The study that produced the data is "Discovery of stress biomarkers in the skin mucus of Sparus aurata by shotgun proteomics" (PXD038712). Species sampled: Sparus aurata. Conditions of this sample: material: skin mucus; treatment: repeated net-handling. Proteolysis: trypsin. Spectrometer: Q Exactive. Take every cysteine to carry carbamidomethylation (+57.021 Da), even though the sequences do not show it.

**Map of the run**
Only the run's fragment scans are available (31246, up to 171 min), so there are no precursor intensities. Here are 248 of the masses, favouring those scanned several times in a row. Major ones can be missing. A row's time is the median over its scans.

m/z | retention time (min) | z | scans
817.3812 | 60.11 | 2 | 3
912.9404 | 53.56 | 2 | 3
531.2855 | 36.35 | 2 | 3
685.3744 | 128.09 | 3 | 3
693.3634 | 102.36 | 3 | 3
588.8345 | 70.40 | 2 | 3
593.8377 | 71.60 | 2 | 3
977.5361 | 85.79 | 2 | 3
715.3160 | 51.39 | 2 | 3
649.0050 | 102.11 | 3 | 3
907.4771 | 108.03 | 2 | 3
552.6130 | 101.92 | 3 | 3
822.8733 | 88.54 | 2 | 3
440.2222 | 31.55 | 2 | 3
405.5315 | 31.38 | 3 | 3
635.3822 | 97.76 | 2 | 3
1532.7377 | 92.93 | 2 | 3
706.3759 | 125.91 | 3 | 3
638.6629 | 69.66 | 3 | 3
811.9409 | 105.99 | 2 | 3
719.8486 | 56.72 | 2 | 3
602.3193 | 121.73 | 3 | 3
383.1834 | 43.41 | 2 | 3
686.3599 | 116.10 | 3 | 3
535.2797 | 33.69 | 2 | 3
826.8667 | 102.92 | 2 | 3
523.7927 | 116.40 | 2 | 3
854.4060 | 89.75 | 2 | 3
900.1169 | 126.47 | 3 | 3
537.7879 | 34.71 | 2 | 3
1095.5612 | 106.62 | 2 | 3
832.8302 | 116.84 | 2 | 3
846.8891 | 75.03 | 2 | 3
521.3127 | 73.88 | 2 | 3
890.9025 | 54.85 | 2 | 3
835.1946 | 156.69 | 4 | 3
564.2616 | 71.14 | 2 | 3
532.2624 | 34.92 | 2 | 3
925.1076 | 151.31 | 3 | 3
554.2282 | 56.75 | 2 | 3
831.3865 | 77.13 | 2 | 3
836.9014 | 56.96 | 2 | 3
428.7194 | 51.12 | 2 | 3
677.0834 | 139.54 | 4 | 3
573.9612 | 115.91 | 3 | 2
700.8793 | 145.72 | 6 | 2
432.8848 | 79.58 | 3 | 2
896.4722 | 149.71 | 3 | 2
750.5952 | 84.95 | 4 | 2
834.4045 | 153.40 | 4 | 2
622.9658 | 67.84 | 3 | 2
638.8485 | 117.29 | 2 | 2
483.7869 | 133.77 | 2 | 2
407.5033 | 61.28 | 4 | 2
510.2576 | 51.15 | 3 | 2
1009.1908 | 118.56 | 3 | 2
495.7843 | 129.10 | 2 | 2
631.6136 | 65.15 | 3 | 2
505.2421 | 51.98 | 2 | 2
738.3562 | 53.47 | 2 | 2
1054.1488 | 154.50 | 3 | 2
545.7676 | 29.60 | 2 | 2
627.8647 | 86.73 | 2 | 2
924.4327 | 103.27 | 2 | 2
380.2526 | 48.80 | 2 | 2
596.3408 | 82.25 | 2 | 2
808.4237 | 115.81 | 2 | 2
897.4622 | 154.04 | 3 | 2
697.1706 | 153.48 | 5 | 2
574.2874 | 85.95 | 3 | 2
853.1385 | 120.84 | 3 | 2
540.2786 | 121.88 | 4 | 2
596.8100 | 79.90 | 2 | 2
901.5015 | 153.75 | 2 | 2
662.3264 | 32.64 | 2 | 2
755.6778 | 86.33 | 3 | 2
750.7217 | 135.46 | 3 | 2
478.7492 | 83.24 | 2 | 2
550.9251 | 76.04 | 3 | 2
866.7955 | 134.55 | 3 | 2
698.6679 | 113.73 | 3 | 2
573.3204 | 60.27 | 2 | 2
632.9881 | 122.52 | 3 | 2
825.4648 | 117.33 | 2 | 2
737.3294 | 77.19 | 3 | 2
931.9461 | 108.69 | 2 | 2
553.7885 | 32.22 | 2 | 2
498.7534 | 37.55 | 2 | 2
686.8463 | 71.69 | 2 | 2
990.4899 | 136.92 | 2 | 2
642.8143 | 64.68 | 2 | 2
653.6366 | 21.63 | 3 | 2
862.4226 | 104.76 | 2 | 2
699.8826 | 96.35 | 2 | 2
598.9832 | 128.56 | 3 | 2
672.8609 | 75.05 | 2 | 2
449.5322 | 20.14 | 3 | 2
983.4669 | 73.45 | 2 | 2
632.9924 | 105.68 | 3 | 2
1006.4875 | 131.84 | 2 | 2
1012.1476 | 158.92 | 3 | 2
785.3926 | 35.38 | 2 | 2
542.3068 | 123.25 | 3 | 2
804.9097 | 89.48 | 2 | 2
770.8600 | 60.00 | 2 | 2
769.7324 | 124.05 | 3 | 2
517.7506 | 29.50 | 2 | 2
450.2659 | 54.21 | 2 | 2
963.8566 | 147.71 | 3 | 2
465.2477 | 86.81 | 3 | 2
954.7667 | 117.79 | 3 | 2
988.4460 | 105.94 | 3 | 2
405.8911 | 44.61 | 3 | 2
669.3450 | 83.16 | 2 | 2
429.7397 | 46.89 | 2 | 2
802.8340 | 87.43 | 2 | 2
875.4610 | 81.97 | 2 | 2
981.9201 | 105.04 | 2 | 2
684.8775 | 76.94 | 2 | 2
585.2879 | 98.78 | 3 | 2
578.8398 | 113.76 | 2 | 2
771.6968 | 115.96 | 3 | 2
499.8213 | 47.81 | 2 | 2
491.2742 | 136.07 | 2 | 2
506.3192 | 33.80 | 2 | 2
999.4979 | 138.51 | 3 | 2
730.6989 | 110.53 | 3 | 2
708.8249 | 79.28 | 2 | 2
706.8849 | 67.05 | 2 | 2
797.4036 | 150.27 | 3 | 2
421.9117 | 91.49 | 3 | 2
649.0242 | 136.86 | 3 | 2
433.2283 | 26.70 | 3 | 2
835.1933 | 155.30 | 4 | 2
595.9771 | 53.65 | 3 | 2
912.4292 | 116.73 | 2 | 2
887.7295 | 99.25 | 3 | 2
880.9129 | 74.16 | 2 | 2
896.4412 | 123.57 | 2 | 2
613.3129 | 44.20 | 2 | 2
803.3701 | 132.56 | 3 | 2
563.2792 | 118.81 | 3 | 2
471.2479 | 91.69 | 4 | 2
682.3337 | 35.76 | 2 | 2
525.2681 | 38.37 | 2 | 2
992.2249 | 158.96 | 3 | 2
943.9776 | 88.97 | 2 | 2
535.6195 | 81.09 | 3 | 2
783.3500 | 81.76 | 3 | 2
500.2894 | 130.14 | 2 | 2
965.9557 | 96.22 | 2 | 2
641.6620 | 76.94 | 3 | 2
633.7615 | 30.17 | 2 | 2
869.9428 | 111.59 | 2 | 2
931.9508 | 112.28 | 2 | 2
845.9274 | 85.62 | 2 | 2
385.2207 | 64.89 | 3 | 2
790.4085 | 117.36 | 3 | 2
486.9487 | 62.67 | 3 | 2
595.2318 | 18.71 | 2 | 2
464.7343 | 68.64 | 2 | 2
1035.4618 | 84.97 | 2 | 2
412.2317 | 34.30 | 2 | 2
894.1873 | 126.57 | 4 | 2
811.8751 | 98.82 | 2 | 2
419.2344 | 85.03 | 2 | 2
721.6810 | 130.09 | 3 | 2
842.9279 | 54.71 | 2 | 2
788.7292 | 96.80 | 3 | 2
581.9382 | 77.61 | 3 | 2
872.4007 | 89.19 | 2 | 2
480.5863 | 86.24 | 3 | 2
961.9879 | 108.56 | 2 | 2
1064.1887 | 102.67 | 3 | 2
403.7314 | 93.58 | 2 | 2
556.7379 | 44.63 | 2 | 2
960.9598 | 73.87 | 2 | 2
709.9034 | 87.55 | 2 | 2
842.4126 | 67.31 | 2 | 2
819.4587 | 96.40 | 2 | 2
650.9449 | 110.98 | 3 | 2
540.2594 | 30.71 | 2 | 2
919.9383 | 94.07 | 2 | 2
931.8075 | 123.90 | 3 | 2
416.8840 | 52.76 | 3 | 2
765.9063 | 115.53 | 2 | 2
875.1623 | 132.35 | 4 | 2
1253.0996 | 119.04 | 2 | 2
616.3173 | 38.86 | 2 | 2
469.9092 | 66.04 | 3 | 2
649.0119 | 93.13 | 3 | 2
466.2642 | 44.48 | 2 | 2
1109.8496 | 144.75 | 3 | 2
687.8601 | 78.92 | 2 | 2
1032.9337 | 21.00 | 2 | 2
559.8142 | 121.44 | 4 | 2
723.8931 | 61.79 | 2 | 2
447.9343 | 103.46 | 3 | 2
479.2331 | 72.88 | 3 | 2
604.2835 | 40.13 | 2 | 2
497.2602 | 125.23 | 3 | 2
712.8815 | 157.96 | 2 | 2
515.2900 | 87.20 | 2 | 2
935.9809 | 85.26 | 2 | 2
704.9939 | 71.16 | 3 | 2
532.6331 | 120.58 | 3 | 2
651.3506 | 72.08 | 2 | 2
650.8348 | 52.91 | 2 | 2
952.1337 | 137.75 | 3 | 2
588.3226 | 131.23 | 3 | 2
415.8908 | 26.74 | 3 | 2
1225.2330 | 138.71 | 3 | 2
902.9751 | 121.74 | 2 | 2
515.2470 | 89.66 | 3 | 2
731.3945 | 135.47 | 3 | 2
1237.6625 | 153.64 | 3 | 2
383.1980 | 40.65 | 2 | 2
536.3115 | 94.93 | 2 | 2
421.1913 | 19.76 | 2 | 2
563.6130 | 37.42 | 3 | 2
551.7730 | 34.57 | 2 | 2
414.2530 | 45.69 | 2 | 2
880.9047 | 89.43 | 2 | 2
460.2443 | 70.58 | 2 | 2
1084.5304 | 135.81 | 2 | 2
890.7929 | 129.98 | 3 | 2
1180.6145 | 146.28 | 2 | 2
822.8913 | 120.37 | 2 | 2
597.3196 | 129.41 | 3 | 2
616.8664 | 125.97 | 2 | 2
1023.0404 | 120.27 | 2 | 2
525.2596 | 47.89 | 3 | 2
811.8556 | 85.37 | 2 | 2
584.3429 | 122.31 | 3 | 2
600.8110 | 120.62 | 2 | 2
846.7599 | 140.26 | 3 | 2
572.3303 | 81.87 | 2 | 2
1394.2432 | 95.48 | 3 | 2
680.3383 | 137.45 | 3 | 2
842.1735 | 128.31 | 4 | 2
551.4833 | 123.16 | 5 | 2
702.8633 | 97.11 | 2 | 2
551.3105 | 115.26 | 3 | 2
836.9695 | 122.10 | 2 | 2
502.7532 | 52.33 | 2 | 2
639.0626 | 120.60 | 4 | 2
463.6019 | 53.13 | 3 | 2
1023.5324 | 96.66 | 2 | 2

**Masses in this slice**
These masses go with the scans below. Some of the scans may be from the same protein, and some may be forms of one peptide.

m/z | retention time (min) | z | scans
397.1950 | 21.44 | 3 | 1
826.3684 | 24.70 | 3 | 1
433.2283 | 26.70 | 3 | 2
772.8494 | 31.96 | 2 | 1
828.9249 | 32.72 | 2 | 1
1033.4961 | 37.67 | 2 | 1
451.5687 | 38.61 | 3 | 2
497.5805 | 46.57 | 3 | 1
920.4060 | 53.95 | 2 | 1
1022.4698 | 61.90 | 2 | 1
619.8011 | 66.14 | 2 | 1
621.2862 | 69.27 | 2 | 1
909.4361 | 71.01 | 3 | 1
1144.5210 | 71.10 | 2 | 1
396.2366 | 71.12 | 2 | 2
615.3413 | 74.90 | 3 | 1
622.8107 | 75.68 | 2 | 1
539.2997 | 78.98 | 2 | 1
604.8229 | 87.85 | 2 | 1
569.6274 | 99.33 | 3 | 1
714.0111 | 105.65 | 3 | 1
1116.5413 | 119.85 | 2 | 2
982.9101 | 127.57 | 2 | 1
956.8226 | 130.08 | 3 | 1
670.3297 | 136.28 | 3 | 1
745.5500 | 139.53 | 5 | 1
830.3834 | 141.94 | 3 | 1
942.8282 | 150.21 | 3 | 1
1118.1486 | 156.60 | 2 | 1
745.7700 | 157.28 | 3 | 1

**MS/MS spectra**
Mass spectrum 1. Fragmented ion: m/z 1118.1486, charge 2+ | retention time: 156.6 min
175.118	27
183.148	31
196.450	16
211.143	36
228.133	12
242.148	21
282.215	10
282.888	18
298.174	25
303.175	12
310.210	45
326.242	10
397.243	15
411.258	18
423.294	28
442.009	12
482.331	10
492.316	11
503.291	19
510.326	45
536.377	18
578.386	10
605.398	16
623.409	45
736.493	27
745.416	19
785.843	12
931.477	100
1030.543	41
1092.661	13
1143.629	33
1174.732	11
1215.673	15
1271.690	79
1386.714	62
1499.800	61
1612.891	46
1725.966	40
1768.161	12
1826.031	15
Peptide candidates: {"LSPLVLLLDGALVGELETVQR": "confident"}
Peak identities:
175.118	27	y1
183.148	31	internal-PL-CO
196.450	16	n/a
211.143	36	internal-PL
228.133	12	internal-VQ
242.148	21	internal-GAL
282.215	10	n/a
282.888	18	n/a
298.174	25	b3
303.175	12	y2
310.210	45	internal-PLV
326.242	10	internal-LVL
397.243	15	internal-SPLV
411.258	18	b4
423.294	28	internal-PLVL
442.009	12	n/a
482.331	10	a5
492.316	11	b5-H2O
503.291	19	y4
510.326	45	b5
536.377	18	internal-PLVLL
578.386	10	n/a
605.398	16	b6-H2O
623.409	45	b6
736.493	27	b7
745.416	19	y6
785.843	12	n/a
931.477	100	y8
1030.543	41	y9
1092.661	13	b11
1143.629	33	y10
1174.732	11	n/a
1215.673	15	n/a
1271.690	79	y12
1386.714	62	y13
1499.800	61	y14
1612.891	46	y15
1725.966	40	y16
1768.161	12	n/a
1826.031	15	n/a

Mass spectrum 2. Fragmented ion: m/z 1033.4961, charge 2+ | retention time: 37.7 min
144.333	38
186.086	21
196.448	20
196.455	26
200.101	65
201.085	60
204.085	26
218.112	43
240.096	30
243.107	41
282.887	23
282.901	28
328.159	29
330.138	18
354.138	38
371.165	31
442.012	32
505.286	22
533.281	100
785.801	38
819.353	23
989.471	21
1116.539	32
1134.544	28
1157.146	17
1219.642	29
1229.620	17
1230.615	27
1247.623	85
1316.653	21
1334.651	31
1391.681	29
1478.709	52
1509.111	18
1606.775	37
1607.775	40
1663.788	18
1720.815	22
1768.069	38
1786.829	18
Peptide candidates: {"IGPQHPTTNSTLSGSQGGQQA": "confident"}
Peak identities:
144.333	38	n/a
186.086	21	internal-QG
196.448	20	n/a
196.455	26	n/a
200.101	65	y2-H2O
201.085	60	y2-NH3
204.085	26	n/a
218.112	43	y2
240.096	30	n/a
243.107	41	internal-QGG
282.887	23	n/a
282.901	28	n/a
328.159	29	y3-H2O
330.138	18	internal-GSQG
354.138	38	n/a
371.165	31	internal-QGGQ
442.012	32	n/a
505.286	22	a5
533.281	100	b5
785.801	38	n/a
819.353	23	y9
989.471	21	n/a
1116.539	32	b11-H2O
1134.544	28	b11
1157.146	17	n/a
1219.642	29	n/a
1229.620	17	b12-H2O
1230.615	27	b12-NH3
1247.623	85	b12
1316.653	21	b13-H2O
1334.651	31	b13
1391.681	29	b14
1478.709	52	b15
1509.111	18	n/a
1606.775	37	b16
1607.775	40	b16 13C
1663.788	18	b17
1720.815	22	b18
1768.069	38	n/a
1786.829	18	n/a

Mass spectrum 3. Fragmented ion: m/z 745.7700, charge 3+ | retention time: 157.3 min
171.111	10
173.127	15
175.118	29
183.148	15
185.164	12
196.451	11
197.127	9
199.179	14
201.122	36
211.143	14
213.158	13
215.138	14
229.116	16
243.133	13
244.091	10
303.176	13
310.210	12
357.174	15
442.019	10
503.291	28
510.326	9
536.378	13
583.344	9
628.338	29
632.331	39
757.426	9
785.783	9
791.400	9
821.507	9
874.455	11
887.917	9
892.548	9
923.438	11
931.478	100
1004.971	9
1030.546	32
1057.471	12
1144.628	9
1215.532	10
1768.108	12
The same neutral mass as scan 1, in a different charge state. Shared peaks include scan 1's b5, y1, y2, y4, y8 and y9.
Peptide candidates: {"LSPLVLLLDGALVGELETVQR": "fairly confident"}
Peak identities:
171.111	10	n/a
173.127	15	a2
175.118	29	y1
183.148	15	internal-PL-CO
185.164	12	internal-LV-CO
196.451	11	n/a
197.127	9	n/a
199.179	14	n/a
201.122	36	b2
211.143	14	internal-PL
213.158	13	internal-LV
215.138	14	internal-EL-CO
229.116	16	internal-LD
243.133	13	internal-EL
244.091	10	internal-DGA
303.176	13	y2
310.210	12	internal-PLV
357.174	15	internal-LDGA
442.019	10	n/a
503.291	28	y4
510.326	9	b5
536.378	13	internal-PLVLL
583.344	9	n/a
628.338	29	n/a
632.331	39	y5
757.426	9	n/a
785.783	9	n/a
791.400	9	n/a
821.507	9	n/a
874.455	11	y7
887.917	9	n/a
892.548	9	n/a
923.438	11	n/a
931.478	100	y8
1004.971	9	n/a
1030.546	32	y9
1057.471	12	n/a
1144.628	9	n/a
1215.532	10	n/a
1768.108	12	n/a

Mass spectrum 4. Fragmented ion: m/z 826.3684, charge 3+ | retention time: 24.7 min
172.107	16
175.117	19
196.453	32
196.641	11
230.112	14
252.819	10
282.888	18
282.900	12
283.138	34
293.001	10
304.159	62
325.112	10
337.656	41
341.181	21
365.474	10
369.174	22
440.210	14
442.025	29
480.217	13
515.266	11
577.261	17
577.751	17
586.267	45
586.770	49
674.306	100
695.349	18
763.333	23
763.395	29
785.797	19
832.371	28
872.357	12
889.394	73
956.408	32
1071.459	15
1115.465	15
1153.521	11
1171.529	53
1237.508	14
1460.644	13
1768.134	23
Peptide candidates: {"QTGVADQGSSSGGSSPGQGGTPGTDER": "fairly confident"}
Peak identities:
172.107	16	n/a
175.117	19	y1
196.453	32	n/a
196.641	11	n/a
230.112	14	b2
252.819	10	n/a
282.888	18	n/a
282.900	12	n/a
283.138	34	internal-PGQ
293.001	10	n/a
304.159	62	y2
325.112	10	n/a
337.656	41	y6++
341.181	21	n/a
365.474	10	n/a
369.174	22	b4-NH3
440.210	14	b5-NH3
442.025	29	n/a
480.217	13	n/a
515.266	11	n/a
577.261	17	n/a
577.751	17	y12-NH3++
586.267	45	y12++
586.770	49	y12++ 13C
674.306	100	y6
695.349	18	n/a
763.333	23	n/a
763.395	29	n/a
785.797	19	n/a
832.371	28	y8
872.357	12	n/a
889.394	73	y9
956.408	32	n/a
1071.459	15	n/a
1115.465	15	n/a
1153.521	11	y12-H2O
1171.529	53	y12
1237.508	14	n/a
1460.644	13	n/a
1768.134	23	n/a

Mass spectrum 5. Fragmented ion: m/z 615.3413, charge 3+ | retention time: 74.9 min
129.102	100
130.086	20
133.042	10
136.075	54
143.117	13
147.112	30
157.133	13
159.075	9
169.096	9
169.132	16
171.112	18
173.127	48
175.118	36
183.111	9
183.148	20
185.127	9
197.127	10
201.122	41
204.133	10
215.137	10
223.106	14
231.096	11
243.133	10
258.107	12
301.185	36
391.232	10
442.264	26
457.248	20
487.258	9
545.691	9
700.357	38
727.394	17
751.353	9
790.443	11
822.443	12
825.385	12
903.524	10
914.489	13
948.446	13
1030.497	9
Peptide candidates: {"KYVPVKVEELEAGTPGK": "fairly confident"}
Peak identities:
129.102	100	y1-H2O
130.086	20	y1-NH3
133.042	10	n/a
136.075	54	imm(Y)
143.117	13	n/a
147.112	30	y1
157.133	13	n/a
159.075	9	n/a
169.096	9	n/a
169.132	16	n/a
171.112	18	n/a
173.127	48	n/a
175.118	36	n/a
183.111	9	n/a
183.148	20	n/a
185.127	9	n/a
197.127	10	n/a
201.122	41	n/a
204.133	10	y2
215.137	10	n/a
223.106	14	n/a
231.096	11	n/a
243.133	10	n/a
258.107	12	internal-EAG
301.185	36	y3
391.232	10	b3
442.264	26	n/a
457.248	20	n/a
487.258	9	n/a
545.691	9	n/a
700.357	38	n/a
727.394	17	y14++
751.353	9	n/a
790.443	11	n/a
822.443	12	n/a
825.385	12	n/a
903.524	10	n/a
914.489	13	n/a
948.446	13	n/a
1030.497	9	y10

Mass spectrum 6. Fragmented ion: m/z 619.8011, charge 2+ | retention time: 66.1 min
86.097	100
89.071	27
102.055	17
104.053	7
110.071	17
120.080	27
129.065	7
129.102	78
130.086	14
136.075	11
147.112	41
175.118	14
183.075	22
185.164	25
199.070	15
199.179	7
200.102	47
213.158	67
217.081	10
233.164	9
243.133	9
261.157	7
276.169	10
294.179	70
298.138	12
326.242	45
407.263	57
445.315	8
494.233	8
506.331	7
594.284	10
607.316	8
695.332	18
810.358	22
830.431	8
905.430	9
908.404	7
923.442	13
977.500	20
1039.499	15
Peptide candidates: {"ESVLDTGFQDK": "confident"}
Peak identities:
86.097	100	imm(L/I)
89.071	27	n/a
102.055	17	a1
104.053	7	n/a
110.071	17	n/a
120.080	27	imm(F)
129.065	7	n/a
129.102	78	y1-H2O
130.086	14	y1-NH3
136.075	11	n/a
147.112	41	y1
175.118	14	n/a
183.075	22	n/a
185.164	25	n/a
199.070	15	b2-H2O
199.179	7	n/a
200.102	47	n/a
213.158	67	n/a
217.081	10	b2
233.164	9	n/a
243.133	9	n/a
261.157	7	n/a
276.169	10	n/a
294.179	70	n/a
298.138	12	b3-H2O
326.242	45	n/a
407.263	57	n/a
445.315	8	n/a
494.233	8	n/a
506.331	7	n/a
594.284	10	y5
607.316	8	n/a
695.332	18	y6
810.358	22	y7
830.431	8	n/a
905.430	9	y8-H2O
908.404	7	n/a
923.442	13	y8
977.500	20	n/a
1039.499	15	n/a

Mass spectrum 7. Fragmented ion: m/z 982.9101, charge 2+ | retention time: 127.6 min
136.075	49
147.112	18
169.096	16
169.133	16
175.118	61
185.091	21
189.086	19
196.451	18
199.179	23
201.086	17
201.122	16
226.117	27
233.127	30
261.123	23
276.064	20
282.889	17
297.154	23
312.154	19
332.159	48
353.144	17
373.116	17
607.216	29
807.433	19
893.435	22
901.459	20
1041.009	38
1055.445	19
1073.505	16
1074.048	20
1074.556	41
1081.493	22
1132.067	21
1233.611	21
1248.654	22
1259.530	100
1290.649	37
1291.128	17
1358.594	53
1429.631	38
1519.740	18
Peptide candidates: {"CDPYAVGFEDCESFLR": "fairly confident"}
Peak identities:
136.075	49	imm(Y)
147.112	18	n/a
169.096	16	n/a
169.133	16	n/a
175.118	61	y1
185.091	21	n/a
189.086	19	n/a
196.451	18	n/a
199.179	23	n/a
201.086	17	n/a
201.122	16	n/a
226.117	27	n/a
233.127	30	n/a
261.123	23	n/a
276.064	20	b2
282.889	17	n/a
297.154	23	n/a
312.154	19	n/a
332.159	48	internal-PYA
353.144	17	n/a
373.116	17	b3
607.216	29	b5
807.433	19	n/a
893.435	22	n/a
901.459	20	n/a
1041.009	38	n/a
1055.445	19	y8
1073.505	16	n/a
1074.048	20	n/a
1074.556	41	n/a
1081.493	22	n/a
1132.067	21	n/a
1233.611	21	n/a
1248.654	22	n/a
1259.530	100	y10
1290.649	37	n/a
1291.128	17	n/a
1358.594	53	y11
1429.631	38	y12
1519.740	18	n/a

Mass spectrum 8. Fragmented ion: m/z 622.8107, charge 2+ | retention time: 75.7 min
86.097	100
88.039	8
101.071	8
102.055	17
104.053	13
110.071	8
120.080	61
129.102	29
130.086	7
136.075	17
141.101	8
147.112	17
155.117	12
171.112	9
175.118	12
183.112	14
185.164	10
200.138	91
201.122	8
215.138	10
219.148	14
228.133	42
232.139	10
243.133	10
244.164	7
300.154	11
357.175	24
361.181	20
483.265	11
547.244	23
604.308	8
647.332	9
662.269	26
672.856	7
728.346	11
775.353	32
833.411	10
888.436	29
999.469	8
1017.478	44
Peptide candidates: {"NIELLDADEGR": "confident"}
Peak identities:
86.097	100	imm(L/I)
88.039	8	imm(D)
101.071	8	n/a
102.055	17	imm(E)
104.053	13	n/a
110.071	8	n/a
120.080	61	n/a
129.102	29	n/a
130.086	7	n/a
136.075	17	n/a
141.101	8	n/a
147.112	17	n/a
155.117	12	n/a
171.112	9	n/a
175.118	12	y1
183.112	14	n/a
185.164	10	n/a
200.138	91	a2
201.122	8	n/a
215.138	10	internal-IE-CO
219.148	14	n/a
228.133	42	b2
232.139	10	y2
243.133	10	internal-IE
244.164	7	n/a
300.154	11	internal-LDA
357.175	24	b3
361.181	20	y3
483.265	11	n/a
547.244	23	y5
604.308	8	n/a
647.332	9	n/a
662.269	26	y6
672.856	7	n/a
728.346	11	n/a
775.353	32	y7
833.411	10	n/a
888.436	29	y8
999.469	8	y9-H2O
1017.478	44	y9

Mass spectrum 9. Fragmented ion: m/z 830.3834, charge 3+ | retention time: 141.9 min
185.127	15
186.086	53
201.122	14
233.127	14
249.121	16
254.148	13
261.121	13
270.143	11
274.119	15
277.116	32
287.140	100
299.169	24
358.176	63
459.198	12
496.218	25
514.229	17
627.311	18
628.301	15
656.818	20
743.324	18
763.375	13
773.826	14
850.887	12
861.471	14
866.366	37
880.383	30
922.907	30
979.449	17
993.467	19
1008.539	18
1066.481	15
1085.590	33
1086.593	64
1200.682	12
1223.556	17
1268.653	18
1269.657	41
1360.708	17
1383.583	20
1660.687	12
Peptide candidates: {"[Acetyl]-MLASSLLANYCTELHDDQTHK": "confident"}
Peak identities:
185.127	15	internal-LA
186.086	53	internal-AN
201.122	14	internal-SL
233.127	14	n/a
249.121	16	n/a
254.148	13	n/a
261.121	13	n/a
270.143	11	n/a
274.119	15	n/a
277.116	32	n/a
287.140	100	b2
299.169	24	internal-LAN
358.176	63	b3
459.198	12	n/a
496.218	25	n/a
514.229	17	b5-H2O
627.311	18	b6-H2O
628.301	15	y5
656.818	20	n/a
743.324	18	y6
763.375	13	n/a
773.826	14	y12++
850.887	12	n/a
861.471	14	n/a
866.366	37	y14++
880.383	30	y7
922.907	30	y15++
979.449	17	y16++
993.467	19	y8
1008.539	18	n/a
1066.481	15	y18++
1085.590	33	n/a
1086.593	64	n/a
1200.682	12	n/a
1223.556	17	y10
1268.653	18	n/a
1269.657	41	n/a
1360.708	17	n/a
1383.583	20	y11
1660.687	12	y13

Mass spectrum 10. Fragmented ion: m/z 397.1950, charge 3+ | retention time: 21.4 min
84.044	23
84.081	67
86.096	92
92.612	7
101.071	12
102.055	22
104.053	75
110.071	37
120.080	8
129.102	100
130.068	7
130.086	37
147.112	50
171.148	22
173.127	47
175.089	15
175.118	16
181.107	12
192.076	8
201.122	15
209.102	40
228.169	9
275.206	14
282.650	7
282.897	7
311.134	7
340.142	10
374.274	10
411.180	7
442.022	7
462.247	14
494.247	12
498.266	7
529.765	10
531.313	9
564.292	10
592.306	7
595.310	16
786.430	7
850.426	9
Peptide candidates: {"MAHAM[Oxidation]EEVKK": "confident"}
Peak identities:
84.044	23	imm(E-H2O)
84.081	67	imm(K-NH3)
86.096	92	n/a
92.612	7	n/a
101.071	12	n/a
102.055	22	imm(E)
104.053	75	imm(M)
110.071	37	imm(H)
120.080	8	n/a
129.102	100	y1-H2O
130.068	7	n/a
130.086	37	y1-NH3
147.112	50	y1
171.148	22	n/a
173.127	47	n/a
175.089	15	a2
175.118	16	n/a
181.107	12	n/a
192.076	8	n/a
201.122	15	n/a
209.102	40	n/a
228.169	9	n/a
275.206	14	y2
282.650	7	n/a
282.897	7	n/a
311.134	7	n/a
340.142	10	b3
374.274	10	y3
411.180	7	b4
442.022	7	n/a
462.247	14	y8-CH4SO++
494.247	12	y8++
498.266	7	n/a
529.765	10	y9++
531.313	9	n/a
564.292	10	n/a
592.306	7	n/a
595.310	16	n/a
786.430	7	y7-CH4SO
850.426	9	y7

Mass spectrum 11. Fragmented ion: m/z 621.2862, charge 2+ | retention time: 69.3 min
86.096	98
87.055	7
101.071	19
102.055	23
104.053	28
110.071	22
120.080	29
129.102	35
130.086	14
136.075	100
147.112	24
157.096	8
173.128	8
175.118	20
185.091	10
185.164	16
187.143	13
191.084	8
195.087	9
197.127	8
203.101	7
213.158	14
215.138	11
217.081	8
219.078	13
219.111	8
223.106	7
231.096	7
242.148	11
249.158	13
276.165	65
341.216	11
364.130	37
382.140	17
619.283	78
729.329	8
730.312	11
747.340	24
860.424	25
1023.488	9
Peptide candidates: {"MSYLQPMDTR": "confident"}
Peak identities:
86.096	98	imm(L/I)
87.055	7	n/a
101.071	19	imm(Q)
102.055	23	n/a
104.053	28	imm(M)
110.071	22	n/a
120.080	29	n/a
129.102	35	n/a
130.086	14	n/a
136.075	100	imm(Y)
147.112	24	n/a
157.096	8	n/a
173.128	8	n/a
175.118	20	y1
185.091	10	n/a
185.164	16	n/a
187.143	13	n/a
191.084	8	a2
195.087	9	n/a
197.127	8	n/a
203.101	7	n/a
213.158	14	n/a
215.138	11	n/a
217.081	8	internal-DT
219.078	13	b2
219.111	8	n/a
223.106	7	n/a
231.096	7	n/a
242.148	11	internal-LQ
249.158	13	n/a
276.165	65	y2
341.216	11	n/a
364.130	37	b3-H2O
382.140	17	b3
619.283	78	y5
729.329	8	y6-H2O
730.312	11	y6-NH3
747.340	24	y6
860.424	25	y7
1023.488	9	y8

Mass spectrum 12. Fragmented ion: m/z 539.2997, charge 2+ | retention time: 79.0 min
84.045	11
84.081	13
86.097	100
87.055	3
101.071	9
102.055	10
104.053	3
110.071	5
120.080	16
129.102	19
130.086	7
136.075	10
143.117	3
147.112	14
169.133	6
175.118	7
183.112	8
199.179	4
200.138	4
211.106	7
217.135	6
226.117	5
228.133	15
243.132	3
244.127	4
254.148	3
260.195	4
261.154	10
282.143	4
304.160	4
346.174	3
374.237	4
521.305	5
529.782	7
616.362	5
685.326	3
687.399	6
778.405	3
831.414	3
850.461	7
Peptide candidates: {"LNYAENLLK": "confident"}
Peak identities:
84.045	11	imm(E-H2O)
84.081	13	imm(K-NH3)
86.097	100	imm(L/I)
87.055	3	imm(N)
101.071	9	n/a
102.055	10	imm(E)
104.053	3	n/a
110.071	5	n/a
120.080	16	n/a
129.102	19	y1-H2O
130.086	7	y1-NH3
136.075	10	imm(Y)
143.117	3	n/a
147.112	14	y1
169.133	6	n/a
175.118	7	n/a
183.112	8	n/a
199.179	4	n/a
200.138	4	a2
211.106	7	b2-NH3
217.135	6	n/a
226.117	5	n/a
228.133	15	b2
243.132	3	n/a
244.127	4	n/a
254.148	3	n/a
260.195	4	y2
261.154	10	n/a
282.143	4	n/a
304.160	4	n/a
346.174	3	n/a
374.237	4	n/a
521.305	5	n/a
529.782	7	n/a
616.362	5	y5
685.326	3	n/a
687.399	6	y6
778.405	3	n/a
831.414	3	n/a
850.461	7	y7

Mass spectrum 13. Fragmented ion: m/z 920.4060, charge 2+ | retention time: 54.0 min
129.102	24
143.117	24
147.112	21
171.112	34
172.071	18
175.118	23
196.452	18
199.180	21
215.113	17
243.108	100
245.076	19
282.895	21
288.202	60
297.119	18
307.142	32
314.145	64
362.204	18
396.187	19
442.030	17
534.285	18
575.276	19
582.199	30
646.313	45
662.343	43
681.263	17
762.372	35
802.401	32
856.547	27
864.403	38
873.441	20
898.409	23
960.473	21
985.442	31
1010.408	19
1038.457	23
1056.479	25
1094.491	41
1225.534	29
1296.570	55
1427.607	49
Peptide candidates: {"NGAAVMAMTESDGATASQK": "fairly confident"}
Peak identities:
129.102	24	y1-H2O
143.117	24	internal-AV-CO
147.112	21	y1
171.112	34	internal-AV
172.071	18	b2
175.118	23	n/a
196.452	18	n/a
199.180	21	n/a
215.113	17	a3
243.108	100	b3
245.076	19	n/a
282.895	21	n/a
288.202	60	n/a
297.119	18	b4-NH3
307.142	32	n/a
314.145	64	b4
362.204	18	y3
396.187	19	b5-NH3
442.030	17	n/a
534.285	18	y5
575.276	19	n/a
582.199	30	n/a
646.313	45	n/a
662.343	43	y7
681.263	17	n/a
762.372	35	n/a
802.401	32	n/a
856.547	27	n/a
864.403	38	y9
873.441	20	n/a
898.409	23	n/a
960.473	21	n/a
985.442	31	n/a
1010.408	19	n/a
1038.457	23	n/a
1056.479	25	n/a
1094.491	41	y11
1225.534	29	y12
1296.570	55	y13
1427.607	49	y14

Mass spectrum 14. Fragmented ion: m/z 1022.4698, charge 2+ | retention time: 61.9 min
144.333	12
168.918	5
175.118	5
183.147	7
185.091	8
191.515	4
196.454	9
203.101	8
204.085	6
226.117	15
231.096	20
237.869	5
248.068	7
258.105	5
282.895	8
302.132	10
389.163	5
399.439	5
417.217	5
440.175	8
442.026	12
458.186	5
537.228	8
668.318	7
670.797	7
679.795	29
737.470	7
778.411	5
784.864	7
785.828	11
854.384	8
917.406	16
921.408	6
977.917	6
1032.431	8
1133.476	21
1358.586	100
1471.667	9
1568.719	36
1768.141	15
Peptide candidates: {"TEASSPLPQTDSYSYNQR": "confident"}
Peak identities:
144.333	12	n/a
168.918	5	n/a
175.118	5	y1
183.147	7	n/a
185.091	8	internal-SP
191.515	4	n/a
196.454	9	n/a
203.101	8	a2
204.085	6	n/a
226.117	15	internal-PQ
231.096	20	b2
237.869	5	n/a
248.068	7	n/a
258.105	5	n/a
282.895	8	n/a
302.132	10	b3
389.163	5	b4
399.439	5	n/a
417.217	5	y3
440.175	8	n/a
442.026	12	n/a
458.186	5	b5-H2O
537.228	8	n/a
668.318	7	b7-H2O
670.797	7	y11-H2O++
679.795	29	y11++
737.470	7	n/a
778.411	5	n/a
784.864	7	y13++
785.828	11	n/a
854.384	8	n/a
917.406	16	y7
921.408	6	n/a
977.917	6	n/a
1032.431	8	y8
1133.476	21	y9
1358.586	100	y11
1471.667	9	y12
1568.719	36	y13
1768.141	15	n/a

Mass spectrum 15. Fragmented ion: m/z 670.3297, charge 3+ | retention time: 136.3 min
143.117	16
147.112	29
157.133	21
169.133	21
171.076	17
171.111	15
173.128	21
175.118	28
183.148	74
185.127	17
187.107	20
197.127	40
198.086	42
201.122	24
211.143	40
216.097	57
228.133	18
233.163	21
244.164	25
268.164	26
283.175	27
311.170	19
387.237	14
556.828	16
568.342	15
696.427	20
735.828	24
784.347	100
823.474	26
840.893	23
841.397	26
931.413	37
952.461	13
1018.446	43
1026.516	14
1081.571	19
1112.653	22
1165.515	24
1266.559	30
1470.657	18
Peptide candidates: {"GASLPLGFTFSFPCHQSR": "confident"}
Peak identities:
143.117	16	internal-LG-CO
147.112	29	n/a
157.133	21	n/a
169.133	21	n/a
171.076	17	n/a
171.111	15	internal-LG
173.128	21	internal-SL-CO
175.118	28	y1
183.148	74	internal-LP-CO
185.127	17	n/a
187.107	20	n/a
197.127	40	n/a
198.086	42	b3-H2O
201.122	24	internal-SL
211.143	40	internal-LP
216.097	57	b3
228.133	18	n/a
233.163	21	n/a
244.164	25	n/a
268.164	26	internal-PLG
283.175	27	n/a
311.170	19	b4-H2O
387.237	14	n/a
556.828	16	n/a
568.342	15	n/a
696.427	20	n/a
735.828	24	y12++
784.347	100	y6
823.474	26	n/a
840.893	23	y14++
841.397	26	y14++ 13C
931.413	37	y7
952.461	13	n/a
1018.446	43	y8
1026.516	14	n/a
1081.571	19	n/a
1112.653	22	n/a
1165.515	24	y9
1266.559	30	y10
1470.657	18	y12

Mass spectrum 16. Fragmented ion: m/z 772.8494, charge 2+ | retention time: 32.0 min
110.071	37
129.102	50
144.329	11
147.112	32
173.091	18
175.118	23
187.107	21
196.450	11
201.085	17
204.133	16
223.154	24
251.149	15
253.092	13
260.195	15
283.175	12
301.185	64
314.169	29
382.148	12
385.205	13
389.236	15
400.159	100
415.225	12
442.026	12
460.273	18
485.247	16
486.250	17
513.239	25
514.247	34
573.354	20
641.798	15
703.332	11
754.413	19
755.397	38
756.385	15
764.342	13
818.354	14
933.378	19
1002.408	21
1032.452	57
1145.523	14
Peptide candidates: {"FDHIVDDSSNNPGK": "confident"}
Peak identities:
110.071	37	imm(H)
129.102	50	y1-H2O
144.329	11	n/a
147.112	32	y1
173.091	18	n/a
175.118	23	n/a
187.107	21	y2-NH3
196.450	11	n/a
201.085	17	n/a
204.133	16	y2
223.154	24	internal-HI-CO
251.149	15	internal-HI
253.092	13	internal-DH
260.195	15	n/a
283.175	12	y3-H2O
301.185	64	y3
314.169	29	n/a
382.148	12	b3-H2O
385.205	13	n/a
389.236	15	n/a
400.159	100	b3
415.225	12	y4
442.026	12	n/a
460.273	18	n/a
485.247	16	a4
486.250	17	n/a
513.239	25	b4
514.247	34	n/a
573.354	20	n/a
641.798	15	y12++
703.332	11	y7
754.413	19	n/a
755.397	38	n/a
756.385	15	n/a
764.342	13	prec-NH3++
818.354	14	y8
933.378	19	y9
1002.408	21	n/a
1032.452	57	y10
1145.523	14	y11

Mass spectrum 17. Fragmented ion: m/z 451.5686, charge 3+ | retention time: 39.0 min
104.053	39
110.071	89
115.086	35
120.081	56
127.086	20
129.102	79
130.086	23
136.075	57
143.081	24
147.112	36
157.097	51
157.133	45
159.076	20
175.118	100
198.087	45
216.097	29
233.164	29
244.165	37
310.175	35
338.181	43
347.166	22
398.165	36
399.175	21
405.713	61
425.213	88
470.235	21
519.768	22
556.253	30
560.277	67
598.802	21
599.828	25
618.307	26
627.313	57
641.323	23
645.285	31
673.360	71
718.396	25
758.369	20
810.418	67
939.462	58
Peptide candidates: {"VGSAVEHLNVGDR": "confident"}
Peak identities:
104.053	39	n/a
110.071	89	imm(H)
115.086	35	n/a
120.081	56	n/a
127.086	20	n/a
129.102	79	a2
130.086	23	n/a
136.075	57	n/a
143.081	24	n/a
147.112	36	n/a
157.097	51	b2
157.133	45	n/a
159.076	20	internal-SA
175.118	100	y1
198.087	45	internal-GSA-H2O
216.097	29	internal-GSA
233.164	29	n/a
244.165	37	n/a
310.175	35	n/a
338.181	43	n/a
347.166	22	y3
398.165	36	n/a
399.175	21	n/a
405.713	61	y7++
425.213	88	n/a
470.235	21	y8++
519.768	22	y9++
556.253	30	n/a
560.277	67	y5
598.802	21	y11++
599.828	25	n/a
618.307	26	y12-H2O++
627.313	57	y12++
641.323	23	n/a
645.285	31	n/a
673.360	71	y6
718.396	25	n/a
758.369	20	n/a
810.418	67	y7
939.462	58	y8

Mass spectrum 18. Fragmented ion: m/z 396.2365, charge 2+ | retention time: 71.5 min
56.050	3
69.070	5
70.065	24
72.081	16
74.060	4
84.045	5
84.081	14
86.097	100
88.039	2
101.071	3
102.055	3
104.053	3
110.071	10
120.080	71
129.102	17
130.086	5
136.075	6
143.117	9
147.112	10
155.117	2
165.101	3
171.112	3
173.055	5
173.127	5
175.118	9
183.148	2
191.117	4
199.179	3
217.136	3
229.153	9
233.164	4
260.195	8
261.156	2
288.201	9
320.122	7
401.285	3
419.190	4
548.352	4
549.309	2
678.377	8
Peptide candidates: {"IGDFVLK": "confident"}
Peak identities:
56.050	3	n/a
69.070	5	n/a
70.065	24	n/a
72.081	16	imm(V)
74.060	4	n/a
84.045	5	n/a
84.081	14	imm(K-NH3)
86.097	100	imm(L/I)
88.039	2	imm(D)
101.071	3	n/a
102.055	3	n/a
104.053	3	n/a
110.071	10	n/a
120.080	71	imm(F)
129.102	17	y1-H2O
130.086	5	y1-NH3
136.075	6	n/a
143.117	9	a2
147.112	10	y1
155.117	2	n/a
165.101	3	n/a
171.112	3	b2
173.055	5	internal-GD
173.127	5	n/a
175.118	9	n/a
183.148	2	n/a
191.117	4	n/a
199.179	3	n/a
217.136	3	n/a
229.153	9	n/a
233.164	4	n/a
260.195	8	y2
261.156	2	n/a
288.201	9	n/a
320.122	7	internal-GDF
401.285	3	n/a
419.190	4	internal-GDFV
548.352	4	n/a
549.309	2	n/a
678.377	8	y6

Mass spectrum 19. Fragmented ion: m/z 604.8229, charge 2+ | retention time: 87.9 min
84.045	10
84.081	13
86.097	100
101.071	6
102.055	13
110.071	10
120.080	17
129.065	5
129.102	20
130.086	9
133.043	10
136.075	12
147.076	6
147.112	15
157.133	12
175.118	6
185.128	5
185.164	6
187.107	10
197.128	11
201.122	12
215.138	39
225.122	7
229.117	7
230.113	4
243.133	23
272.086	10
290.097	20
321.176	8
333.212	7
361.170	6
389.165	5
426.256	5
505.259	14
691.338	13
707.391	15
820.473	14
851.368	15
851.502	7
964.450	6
Peptide candidates: {"SSDVLSSVLSSK": "fairly confident"}
Peak identities:
84.045	10	n/a
84.081	13	imm(K-NH3)
86.097	100	imm(L/I)
101.071	6	n/a
102.055	13	n/a
110.071	10	n/a
120.080	17	n/a
129.065	5	n/a
129.102	20	y1-H2O
130.086	9	y1-NH3
133.043	10	n/a
136.075	12	n/a
147.076	6	a2
147.112	15	y1
157.133	12	n/a
175.118	6	n/a
185.128	5	n/a
185.164	6	n/a
187.107	10	n/a
197.128	11	n/a
201.122	12	n/a
215.138	39	n/a
225.122	7	n/a
229.117	7	n/a
230.113	4	n/a
243.133	23	n/a
272.086	10	b3-H2O
290.097	20	b3
321.176	8	y3
333.212	7	n/a
361.170	6	a4
389.165	5	b4
426.256	5	n/a
505.259	14	n/a
691.338	13	n/a
707.391	15	y7
820.473	14	y8
851.368	15	n/a
851.502	7	n/a
964.450	6	n/a

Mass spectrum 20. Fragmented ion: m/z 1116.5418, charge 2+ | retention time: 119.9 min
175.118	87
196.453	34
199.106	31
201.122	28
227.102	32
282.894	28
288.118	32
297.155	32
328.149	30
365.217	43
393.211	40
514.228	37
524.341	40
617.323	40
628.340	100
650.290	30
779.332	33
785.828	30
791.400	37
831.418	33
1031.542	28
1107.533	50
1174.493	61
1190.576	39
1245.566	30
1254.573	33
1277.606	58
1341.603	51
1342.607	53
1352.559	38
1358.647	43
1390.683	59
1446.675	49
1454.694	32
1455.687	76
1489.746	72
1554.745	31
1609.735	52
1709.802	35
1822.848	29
Peptide candidates: {"QPAIYSDVLNQGDVDAELER": "fairly confident"}
Peak identities:
175.118	87	y1
196.453	34	n/a
199.106	31	n/a
201.122	28	n/a
227.102	32	n/a
282.894	28	n/a
288.118	32	n/a
297.155	32	b3
328.149	30	n/a
365.217	43	n/a
393.211	40	b4-NH3
514.228	37	n/a
524.341	40	n/a
617.323	40	y5
628.340	100	n/a
650.290	30	n/a
779.332	33	n/a
785.828	30	n/a
791.400	37	n/a
831.418	33	y7
1031.542	28	n/a
1107.533	50	prec-H2O++
1174.493	61	n/a
1190.576	39	n/a
1245.566	30	y11
1254.573	33	n/a
1277.606	58	n/a
1341.603	51	n/a
1342.607	53	n/a
1352.559	38	n/a
1358.647	43	y12
1390.683	59	n/a
1446.675	49	n/a
1454.694	32	n/a
1455.687	76	n/a
1489.746	72	n/a
1554.745	31	y14-H2O
1609.735	52	n/a
1709.802	35	n/a
1822.848	29	y16

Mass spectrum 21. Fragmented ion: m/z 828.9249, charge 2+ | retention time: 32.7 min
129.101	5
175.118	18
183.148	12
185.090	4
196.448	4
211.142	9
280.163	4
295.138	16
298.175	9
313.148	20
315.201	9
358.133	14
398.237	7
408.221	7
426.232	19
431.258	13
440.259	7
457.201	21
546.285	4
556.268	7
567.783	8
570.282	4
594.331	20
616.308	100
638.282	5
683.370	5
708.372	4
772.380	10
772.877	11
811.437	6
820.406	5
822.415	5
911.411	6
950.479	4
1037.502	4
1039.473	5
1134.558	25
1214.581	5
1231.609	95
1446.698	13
Peptide candidates: {"LPSQPPSQNNPGPPAR": "confident"}
Peak identities:
129.101	5	n/a
175.118	18	y1
183.148	12	a2
185.090	4	internal-PS
196.448	4	n/a
211.142	9	b2
280.163	4	b3-H2O
295.138	16	internal-PSQ-H2O
298.175	9	b3
313.148	20	internal-PSQ
315.201	9	n/a
358.133	14	n/a
398.237	7	a4
408.221	7	b4-H2O
426.232	19	b4
431.258	13	n/a
440.259	7	y4
457.201	21	n/a
546.285	4	n/a
556.268	7	n/a
567.783	8	y11++
570.282	4	n/a
594.331	20	y6
616.308	100	y12++
638.282	5	internal-PPSQNN
683.370	5	n/a
708.372	4	y7
772.380	10	y15++
772.877	11	y15++ 13C
811.437	6	n/a
820.406	5	prec-NH3++
822.415	5	y8
911.411	6	n/a
950.479	4	y9
1037.502	4	y10
1039.473	5	n/a
1134.558	25	y11
1214.581	5	y12-NH3
1231.609	95	y12
1446.698	13	y14

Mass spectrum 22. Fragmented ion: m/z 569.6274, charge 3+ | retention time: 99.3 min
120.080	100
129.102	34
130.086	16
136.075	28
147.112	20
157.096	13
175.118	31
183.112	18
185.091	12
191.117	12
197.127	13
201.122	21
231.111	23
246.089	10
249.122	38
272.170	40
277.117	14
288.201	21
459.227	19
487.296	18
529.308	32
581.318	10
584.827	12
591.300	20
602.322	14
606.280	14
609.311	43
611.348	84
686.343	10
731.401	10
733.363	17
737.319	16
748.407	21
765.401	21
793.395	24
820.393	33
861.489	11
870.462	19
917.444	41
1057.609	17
Peptide candidates: {"EFMNQPVLHPPELR": "confident"}
Peak identities:
120.080	100	imm(F)
129.102	34	n/a
130.086	16	n/a
136.075	28	n/a
147.112	20	n/a
157.096	13	n/a
175.118	31	y1
183.112	18	n/a
185.091	12	n/a
191.117	12	n/a
197.127	13	n/a
201.122	21	n/a
231.111	23	n/a
246.089	10	n/a
249.122	38	a2
272.170	40	n/a
277.117	14	b2
288.201	21	y2
459.227	19	n/a
487.296	18	n/a
529.308	32	y9++
581.318	10	n/a
584.827	12	y10-NH3++
591.300	20	n/a
602.322	14	n/a
606.280	14	n/a
609.311	43	n/a
611.348	84	y5
686.343	10	n/a
731.401	10	n/a
733.363	17	n/a
737.319	16	n/a
748.407	21	y6
765.401	21	n/a
793.395	24	n/a
820.393	33	n/a
861.489	11	y7
870.462	19	n/a
917.444	41	n/a
1057.609	17	y9

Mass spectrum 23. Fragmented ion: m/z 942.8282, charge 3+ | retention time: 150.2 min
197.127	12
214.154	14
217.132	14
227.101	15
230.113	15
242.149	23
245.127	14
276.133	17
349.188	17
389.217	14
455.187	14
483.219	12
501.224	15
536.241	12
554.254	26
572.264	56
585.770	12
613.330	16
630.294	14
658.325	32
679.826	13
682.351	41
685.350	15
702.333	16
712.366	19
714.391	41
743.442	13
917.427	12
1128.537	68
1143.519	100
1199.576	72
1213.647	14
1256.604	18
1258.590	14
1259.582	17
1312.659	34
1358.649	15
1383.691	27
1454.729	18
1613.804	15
Peptide candidates: {"QLFQLLLQNDPFLLPEVCPHYNK": "fairly confident"}
Peak identities:
197.127	12	n/a
214.154	14	a2
217.132	14	n/a
227.101	15	n/a
230.113	15	n/a
242.149	23	b2
245.127	14	n/a
276.133	17	n/a
349.188	17	n/a
389.217	14	b3
455.187	14	internal-QNDP
483.219	12	n/a
501.224	15	n/a
536.241	12	n/a
554.254	26	n/a
572.264	56	y9++
585.770	12	n/a
613.330	16	b5-NH3
630.294	14	n/a
658.325	32	y5
679.826	13	n/a
682.351	41	n/a
685.350	15	y11++
702.333	16	n/a
712.366	19	n/a
714.391	41	n/a
743.442	13	b6
917.427	12	y7
1128.537	68	n/a
1143.519	100	y9
1199.576	72	n/a
1213.647	14	b10
1256.604	18	y10
1258.590	14	n/a
1259.582	17	n/a
1312.659	34	n/a
1358.649	15	n/a
1383.691	27	n/a
1454.729	18	n/a
1613.804	15	y13

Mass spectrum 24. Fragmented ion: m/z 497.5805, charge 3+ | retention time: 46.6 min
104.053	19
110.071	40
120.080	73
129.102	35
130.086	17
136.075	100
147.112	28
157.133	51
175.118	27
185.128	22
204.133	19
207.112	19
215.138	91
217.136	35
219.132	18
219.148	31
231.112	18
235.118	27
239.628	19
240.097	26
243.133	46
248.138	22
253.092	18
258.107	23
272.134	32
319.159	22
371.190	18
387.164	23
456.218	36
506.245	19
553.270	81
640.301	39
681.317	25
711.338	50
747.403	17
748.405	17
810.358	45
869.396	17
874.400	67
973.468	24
Peptide candidates: {"IEQFVYASPHDGK": "confident"}
Peak identities:
104.053	19	n/a
110.071	40	imm(H)
120.080	73	imm(F)
129.102	35	y1-H2O
130.086	17	y1-NH3
136.075	100	imm(Y)
147.112	28	y1
157.133	51	n/a
175.118	27	n/a
185.128	22	n/a
204.133	19	y2
207.112	19	n/a
215.138	91	a2
217.136	35	n/a
219.132	18	n/a
219.148	31	n/a
231.112	18	n/a
235.118	27	internal-PH
239.628	19	n/a
240.097	26	internal-EQ-H2O
243.133	46	b2
248.138	22	n/a
253.092	18	internal-HD
258.107	23	internal-EQ
272.134	32	n/a
319.159	22	y3
371.190	18	b3
387.164	23	n/a
456.218	36	y4
506.245	19	n/a
553.270	81	y5
640.301	39	y6
681.317	25	n/a
711.338	50	y7
747.403	17	n/a
748.405	17	n/a
810.358	45	n/a
869.396	17	n/a
874.400	67	y8
973.468	24	y9

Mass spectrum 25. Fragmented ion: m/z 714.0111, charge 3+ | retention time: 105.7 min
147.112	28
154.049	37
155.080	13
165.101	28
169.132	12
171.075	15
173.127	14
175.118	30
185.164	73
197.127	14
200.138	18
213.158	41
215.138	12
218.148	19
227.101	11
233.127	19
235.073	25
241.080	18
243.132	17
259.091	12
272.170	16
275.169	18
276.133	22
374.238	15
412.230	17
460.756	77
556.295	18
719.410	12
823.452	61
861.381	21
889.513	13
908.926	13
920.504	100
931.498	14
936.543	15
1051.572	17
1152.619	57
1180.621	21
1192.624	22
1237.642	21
Peptide candidates: {"VLEEEGDMGPYPPAVHFPR": "confident"}
Peak identities:
147.112	28	n/a
154.049	37	n/a
155.080	13	internal-GP
165.101	28	n/a
169.132	12	n/a
171.075	15	n/a
173.127	14	n/a
175.118	30	y1
185.164	73	a2
197.127	14	n/a
200.138	18	n/a
213.158	41	b2
215.138	12	internal-LE-CO
218.148	19	n/a
227.101	11	n/a
233.127	19	n/a
235.073	25	n/a
241.080	18	internal-EE-H2O
243.132	17	internal-LE
259.091	12	internal-EE
272.170	16	y2
275.169	18	n/a
276.133	22	n/a
374.238	15	n/a
412.230	17	y7++
460.756	77	y8++
556.295	18	y4
719.410	12	n/a
823.452	61	y7
861.381	21	n/a
889.513	13	n/a
908.926	13	n/a
920.504	100	y8
931.498	14	n/a
936.543	15	n/a
1051.572	17	n/a
1152.619	57	n/a
1180.621	21	y10
1192.624	22	n/a
1237.642	21	y11

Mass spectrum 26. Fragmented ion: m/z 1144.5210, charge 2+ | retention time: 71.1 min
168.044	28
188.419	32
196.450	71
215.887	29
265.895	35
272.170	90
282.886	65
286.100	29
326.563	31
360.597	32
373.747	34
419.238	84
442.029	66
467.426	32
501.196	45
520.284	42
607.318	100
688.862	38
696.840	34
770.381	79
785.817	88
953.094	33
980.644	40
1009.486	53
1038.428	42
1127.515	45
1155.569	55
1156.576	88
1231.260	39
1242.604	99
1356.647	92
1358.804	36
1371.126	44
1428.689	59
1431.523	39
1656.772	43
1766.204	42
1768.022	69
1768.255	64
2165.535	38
Peptide candidates: {"EASTENNNANSGSQIYSTFPR via the M+1 peak": "leaning", "EASTENN[Deamidated]NANSGSQIYSTFPR": "doubtful"}
The extra dalton could be deamidation or an isotope peak.
Peak identities (first sequence):
168.044	28	n/a
188.419	32	n/a
196.450	71	n/a
215.887	29	n/a
265.895	35	n/a
272.170	90	y2
282.886	65	n/a
286.100	29	n/a
326.563	31	n/a
360.597	32	n/a
373.747	34	n/a
419.238	84	y3
442.029	66	n/a
467.426	32	n/a
501.196	45	n/a
520.284	42	y4
607.318	100	y5
688.862	38	n/a
696.840	34	n/a
770.381	79	y6
785.817	88	n/a
953.094	33	n/a
980.644	40	n/a
1009.486	53	n/a
1038.428	42	n/a
1127.515	45	n/a
1155.569	55	y10
1156.576	88	y10 13C
1231.260	39	n/a
1242.604	99	y11
1356.647	92	y12
1358.804	36	n/a
1371.126	44	n/a
1428.689	59	n/a
1431.523	39	n/a
1656.772	43	n/a
1766.204	42	n/a
1768.022	69	n/a
1768.255	64	n/a
2165.535	38	n/a

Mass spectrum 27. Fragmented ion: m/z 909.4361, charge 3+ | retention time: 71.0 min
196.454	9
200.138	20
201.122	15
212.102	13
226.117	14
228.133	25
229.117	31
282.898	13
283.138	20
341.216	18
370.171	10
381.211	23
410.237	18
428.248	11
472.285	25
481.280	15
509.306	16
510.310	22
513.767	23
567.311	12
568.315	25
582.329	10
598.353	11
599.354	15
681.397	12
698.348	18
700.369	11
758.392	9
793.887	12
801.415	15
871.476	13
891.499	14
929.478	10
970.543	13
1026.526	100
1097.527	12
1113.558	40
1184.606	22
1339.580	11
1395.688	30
Peptide candidates: {"VEISNDSSSGIQNPNASPQTNNPLSR": "fairly confident"}
Peak identities:
196.454	9	n/a
200.138	20	n/a
201.122	15	a2
212.102	13	internal-NP
226.117	14	internal-PQ
228.133	25	y4-NH3++
229.117	31	b2
282.898	13	n/a
283.138	20	internal-PNA
341.216	18	n/a
370.171	10	internal-PNAS
381.211	23	n/a
410.237	18	n/a
428.248	11	n/a
472.285	25	y4
481.280	15	n/a
509.306	16	n/a
510.310	22	n/a
513.767	23	y9++
567.311	12	n/a
568.315	25	y5-H2O
582.329	10	n/a
598.353	11	n/a
599.354	15	n/a
681.397	12	n/a
698.348	18	y13++
700.369	11	y6
758.392	9	n/a
793.887	12	n/a
801.415	15	y7
871.476	13	n/a
891.499	14	n/a
929.478	10	y8
970.543	13	n/a
1026.526	100	y9
1097.527	12	n/a
1113.558	40	y10
1184.606	22	n/a
1339.580	11	n/a
1395.688	30	y13

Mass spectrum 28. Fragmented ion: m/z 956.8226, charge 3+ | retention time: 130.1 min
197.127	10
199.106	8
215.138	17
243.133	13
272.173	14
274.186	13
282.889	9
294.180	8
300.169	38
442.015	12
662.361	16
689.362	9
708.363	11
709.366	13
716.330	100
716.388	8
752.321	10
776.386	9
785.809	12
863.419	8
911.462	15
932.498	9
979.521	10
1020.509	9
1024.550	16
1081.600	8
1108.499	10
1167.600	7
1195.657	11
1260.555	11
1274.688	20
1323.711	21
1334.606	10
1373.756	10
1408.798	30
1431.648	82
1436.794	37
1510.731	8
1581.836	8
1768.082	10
Peptide candidates: {"LWITTRPAAANQIPPECVDMVTEVR via the M+1 peak": "fairly confident"}
Peak identities:
197.127	10	internal-IT-H2O
199.106	8	n/a
215.138	17	internal-IT
243.133	13	n/a
272.173	14	a2
274.186	13	y2
282.889	9	n/a
294.180	8	n/a
300.169	38	b2
442.015	12	n/a
662.361	16	b12++
689.362	9	n/a
708.363	11	n/a
709.366	13	n/a
716.330	100	y12++
716.388	8	n/a
752.321	10	n/a
776.386	9	n/a
785.809	12	n/a
863.419	8	n/a
911.462	15	n/a
932.498	9	n/a
979.521	10	n/a
1020.509	9	n/a
1024.550	16	n/a
1081.600	8	b10
1108.499	10	y9
1167.600	7	n/a
1195.657	11	b11
1260.555	11	n/a
1274.688	20	n/a
1323.711	21	b12
1334.606	10	y11
1373.756	10	n/a
1408.798	30	a13
1431.648	82	y12
1436.794	37	b13
1510.731	8	n/a
1581.836	8	n/a
1768.082	10	n/a

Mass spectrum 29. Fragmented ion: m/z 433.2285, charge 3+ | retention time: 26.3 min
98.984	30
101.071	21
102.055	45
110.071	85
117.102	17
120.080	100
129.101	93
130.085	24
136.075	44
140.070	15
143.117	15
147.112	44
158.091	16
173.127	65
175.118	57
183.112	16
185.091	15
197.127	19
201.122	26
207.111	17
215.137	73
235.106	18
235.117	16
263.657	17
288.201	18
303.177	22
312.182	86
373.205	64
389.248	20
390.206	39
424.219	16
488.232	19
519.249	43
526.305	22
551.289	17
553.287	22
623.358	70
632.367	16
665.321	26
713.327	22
Peptide candidates: {"KPM[Oxidation]VLGHEASGR": "fairly confident"}
Peak identities:
98.984	30	n/a
101.071	21	n/a
102.055	45	imm(E)
110.071	85	imm(H)
117.102	17	n/a
120.080	100	n/a
129.101	93	n/a
130.085	24	n/a
136.075	44	n/a
140.070	15	n/a
143.117	15	n/a
147.112	44	n/a
158.091	16	y1-NH3
173.127	65	n/a
175.118	57	y1
183.112	16	n/a
185.091	15	n/a
197.127	19	n/a
201.122	26	n/a
207.111	17	n/a
215.137	73	n/a
235.106	18	n/a
235.117	16	n/a
263.657	17	n/a
288.201	18	n/a
303.177	22	n/a
312.182	86	n/a
373.205	64	n/a
389.248	20	n/a
390.206	39	y4
424.219	16	n/a
488.232	19	n/a
519.249	43	y5
526.305	22	n/a
551.289	17	n/a
553.287	22	b11-H2O++
623.358	70	n/a
632.367	16	n/a
665.321	26	n/a
713.327	22	y7

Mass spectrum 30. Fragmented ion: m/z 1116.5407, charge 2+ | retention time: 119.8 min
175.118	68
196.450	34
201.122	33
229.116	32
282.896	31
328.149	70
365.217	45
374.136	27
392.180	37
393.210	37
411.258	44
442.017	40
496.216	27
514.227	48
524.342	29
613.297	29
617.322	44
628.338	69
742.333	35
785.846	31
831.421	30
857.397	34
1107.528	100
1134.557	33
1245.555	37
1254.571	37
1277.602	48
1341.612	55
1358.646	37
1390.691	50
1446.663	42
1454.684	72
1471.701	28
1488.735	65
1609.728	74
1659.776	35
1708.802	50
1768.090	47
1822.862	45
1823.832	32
The same precursor as scan 20 and at about the same time. Recurring here: scan 20's y1, y5, y7, y11 and y12.
Peptide candidates: {"QPAIYSDVLNQGDVDAELER": "fairly confident"}
Peak identities:
175.118	68	y1
196.450	34	n/a
201.122	33	n/a
229.116	32	n/a
282.896	31	n/a
328.149	70	n/a
365.217	45	n/a
374.136	27	n/a
392.180	37	n/a
393.210	37	b4-NH3
411.258	44	n/a
442.017	40	n/a
496.216	27	n/a
514.227	48	n/a
524.342	29	n/a
613.297	29	n/a
617.322	44	y5
628.338	69	n/a
742.333	35	n/a
785.846	31	n/a
831.421	30	y7
857.397	34	b8-NH3
1107.528	100	prec-H2O++
1134.557	33	n/a
1245.555	37	y11
1254.571	37	n/a
1277.602	48	n/a
1341.612	55	y12-NH3
1358.646	37	y12
1390.691	50	n/a
1446.663	42	n/a
1454.684	72	n/a
1471.701	28	n/a
1488.735	65	n/a
1609.728	74	n/a
1659.776	35	y15
1708.802	50	n/a
1768.090	47	n/a
1822.862	45	n/a
1823.832	32	n/a

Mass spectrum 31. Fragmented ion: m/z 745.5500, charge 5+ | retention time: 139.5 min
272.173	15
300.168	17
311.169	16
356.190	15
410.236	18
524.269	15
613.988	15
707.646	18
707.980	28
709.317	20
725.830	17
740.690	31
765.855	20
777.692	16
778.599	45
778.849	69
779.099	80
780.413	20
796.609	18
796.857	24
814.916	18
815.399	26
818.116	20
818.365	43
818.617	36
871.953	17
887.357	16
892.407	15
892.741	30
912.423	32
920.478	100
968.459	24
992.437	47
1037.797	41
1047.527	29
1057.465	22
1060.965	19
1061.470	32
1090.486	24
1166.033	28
Peptide candidates: {"IGANVSAPDSHGWTPLHCSASCNDRPLCEFLVR": "fairly confident"}
Peak identities:
272.173	15	n/a
300.168	17	n/a
311.169	16	n/a
356.190	15	b4
410.236	18	n/a
524.269	15	n/a
613.988	15	n/a
707.646	18	y17+++
707.980	28	y17+++ 13C
709.317	20	n/a
725.830	17	n/a
740.690	31	n/a
765.855	20	n/a
777.692	16	y19+++
778.599	45	n/a
778.849	69	n/a
779.099	80	n/a
780.413	20	n/a
796.609	18	n/a
796.857	24	n/a
814.916	18	n/a
815.399	26	n/a
818.116	20	n/a
818.365	43	n/a
818.617	36	n/a
871.953	17	n/a
887.357	16	n/a
892.407	15	y22+++
892.741	30	y22+++ 13C
912.423	32	y15++
920.478	100	n/a
968.459	24	n/a
992.437	47	y16++
1037.797	41	y26+++
1047.527	29	n/a
1057.465	22	n/a
1060.965	19	y17++
1061.470	32	y27+++
1090.486	24	y28+++
1166.033	28	y19++

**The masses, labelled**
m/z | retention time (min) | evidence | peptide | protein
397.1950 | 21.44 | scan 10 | MAHAM[Oxidation]EEVKK | KHDRBS1
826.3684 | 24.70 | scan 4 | QTGVADQGSSSGGSSPGQGGTPGTDER | LARP1
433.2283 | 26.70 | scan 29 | KPM[Oxidation]VLGHEASGR | SORD
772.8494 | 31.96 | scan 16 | FDHIVDDSSNNPGK | hk2
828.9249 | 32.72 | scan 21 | LPSQPPSQNNPGPPAR | PARP12
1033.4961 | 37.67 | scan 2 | IGPQHPTTNSTLSGSQGGQQA | RAB2A
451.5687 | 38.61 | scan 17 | VGSAVEHLNVGDR | SORD
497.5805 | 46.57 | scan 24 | IEQFVYASPHDGK | SARS1
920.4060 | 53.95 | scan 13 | NGAAVMAMTESDGATASQK | ppp1r13l
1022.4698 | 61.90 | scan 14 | TEASSPLPQTDSYSYNQR | ppp1r13l
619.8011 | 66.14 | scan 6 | ESVLDTGFQDK | SNX4
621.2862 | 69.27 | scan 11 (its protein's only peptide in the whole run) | MSYLQPMDTR | TRAPPC13 (rests on one peptide)
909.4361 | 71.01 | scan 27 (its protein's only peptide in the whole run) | VEISNDSSSGIQNPNASPQTNNPLSR | COG6 (rests on one peptide)
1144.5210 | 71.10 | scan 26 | EASTENNNANSGSQIYSTFPR via the M+1 peak (uncertain) | ppp1r13l
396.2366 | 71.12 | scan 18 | IGDFVLK | SORD
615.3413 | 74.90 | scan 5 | KYVPVKVEELEAGTPGK | TXNRD3
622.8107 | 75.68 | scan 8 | NIELLDADEGR | hk2
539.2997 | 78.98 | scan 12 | LNYAENLLK | AACS
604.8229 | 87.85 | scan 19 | SSDVLSSVLSSK | a variant or close relative of B30.2/SPRY domain-containing protein (A0A671YWH1)
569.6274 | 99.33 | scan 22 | EFMNQPVLHPPELR | ppp1r13l
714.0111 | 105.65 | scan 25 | VLEEEGDMGPYPPAVHFPR | ppp1r13l
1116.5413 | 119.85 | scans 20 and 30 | QPAIYSDVLNQGDVDAELER | ppp1r13l
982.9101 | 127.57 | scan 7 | CDPYAVGFEDCESFLR | ppp1r13l
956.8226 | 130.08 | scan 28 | LWITTRPAAANQIPPECVDMVTEVR via the M+1 peak | B30.2/SPRY domain-containing protein (A0A671YWH1)
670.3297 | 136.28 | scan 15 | GASLPLGFTFSFPCHQSR | hk2
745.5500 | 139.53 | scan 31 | IGANVSAPDSHGWTPLHCSASCNDRPLCEFLVR | ppp1r13l
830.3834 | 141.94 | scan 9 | [Acetyl]-MLASSLLANYCTELHDDQTHK | hk2
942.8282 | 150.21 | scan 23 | QLFQLLLQNDPFLLPEVCPHYNK | PARP12
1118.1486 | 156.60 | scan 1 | LSPLVLLLDGALVGELETVQR | ppp1r13l
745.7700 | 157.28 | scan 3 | LSPLVLLLDGALVGELETVQR | ppp1r13l

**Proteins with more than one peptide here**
- Scans 1, 3, 7, 13, 14, 20, 22, 25, 26, 30 and 31: 9 peptides of Protein phosphatase 1, regulatory subunit 13 like (ppp1r13l, A0A671XLK4). These scans cover residues 40-60, 127-144, 379-431, 596-616 and 653-720 of its 796 residues.
- Scans 8, 9, 15 and 16: 4 peptides of Hexokinase-2 (hk2, A0A671Y8X4). These scans cover residues 1-21, 244-254, 595-612 and 727-740 of its 920 residues.
- Scans 17, 18 and 29: 3 peptides of Sorbitol dehydrogenase (SORD, A0A671VAM2). These scans cover residues 53-71 and 75-87 of its 354 residues.
- Scans 19 and 28: 2 peptides of B30.2/SPRY domain-containing protein (LOC115577016, A0A671YWH1) or of its close relatives.
- Scans 21 and 23: 2 peptides of Poly (ADP-ribose) polymerase family, member 12a (PARP12, A0A671YKI1). These scans cover residues 136-158 and 246-261 of its 699 residues.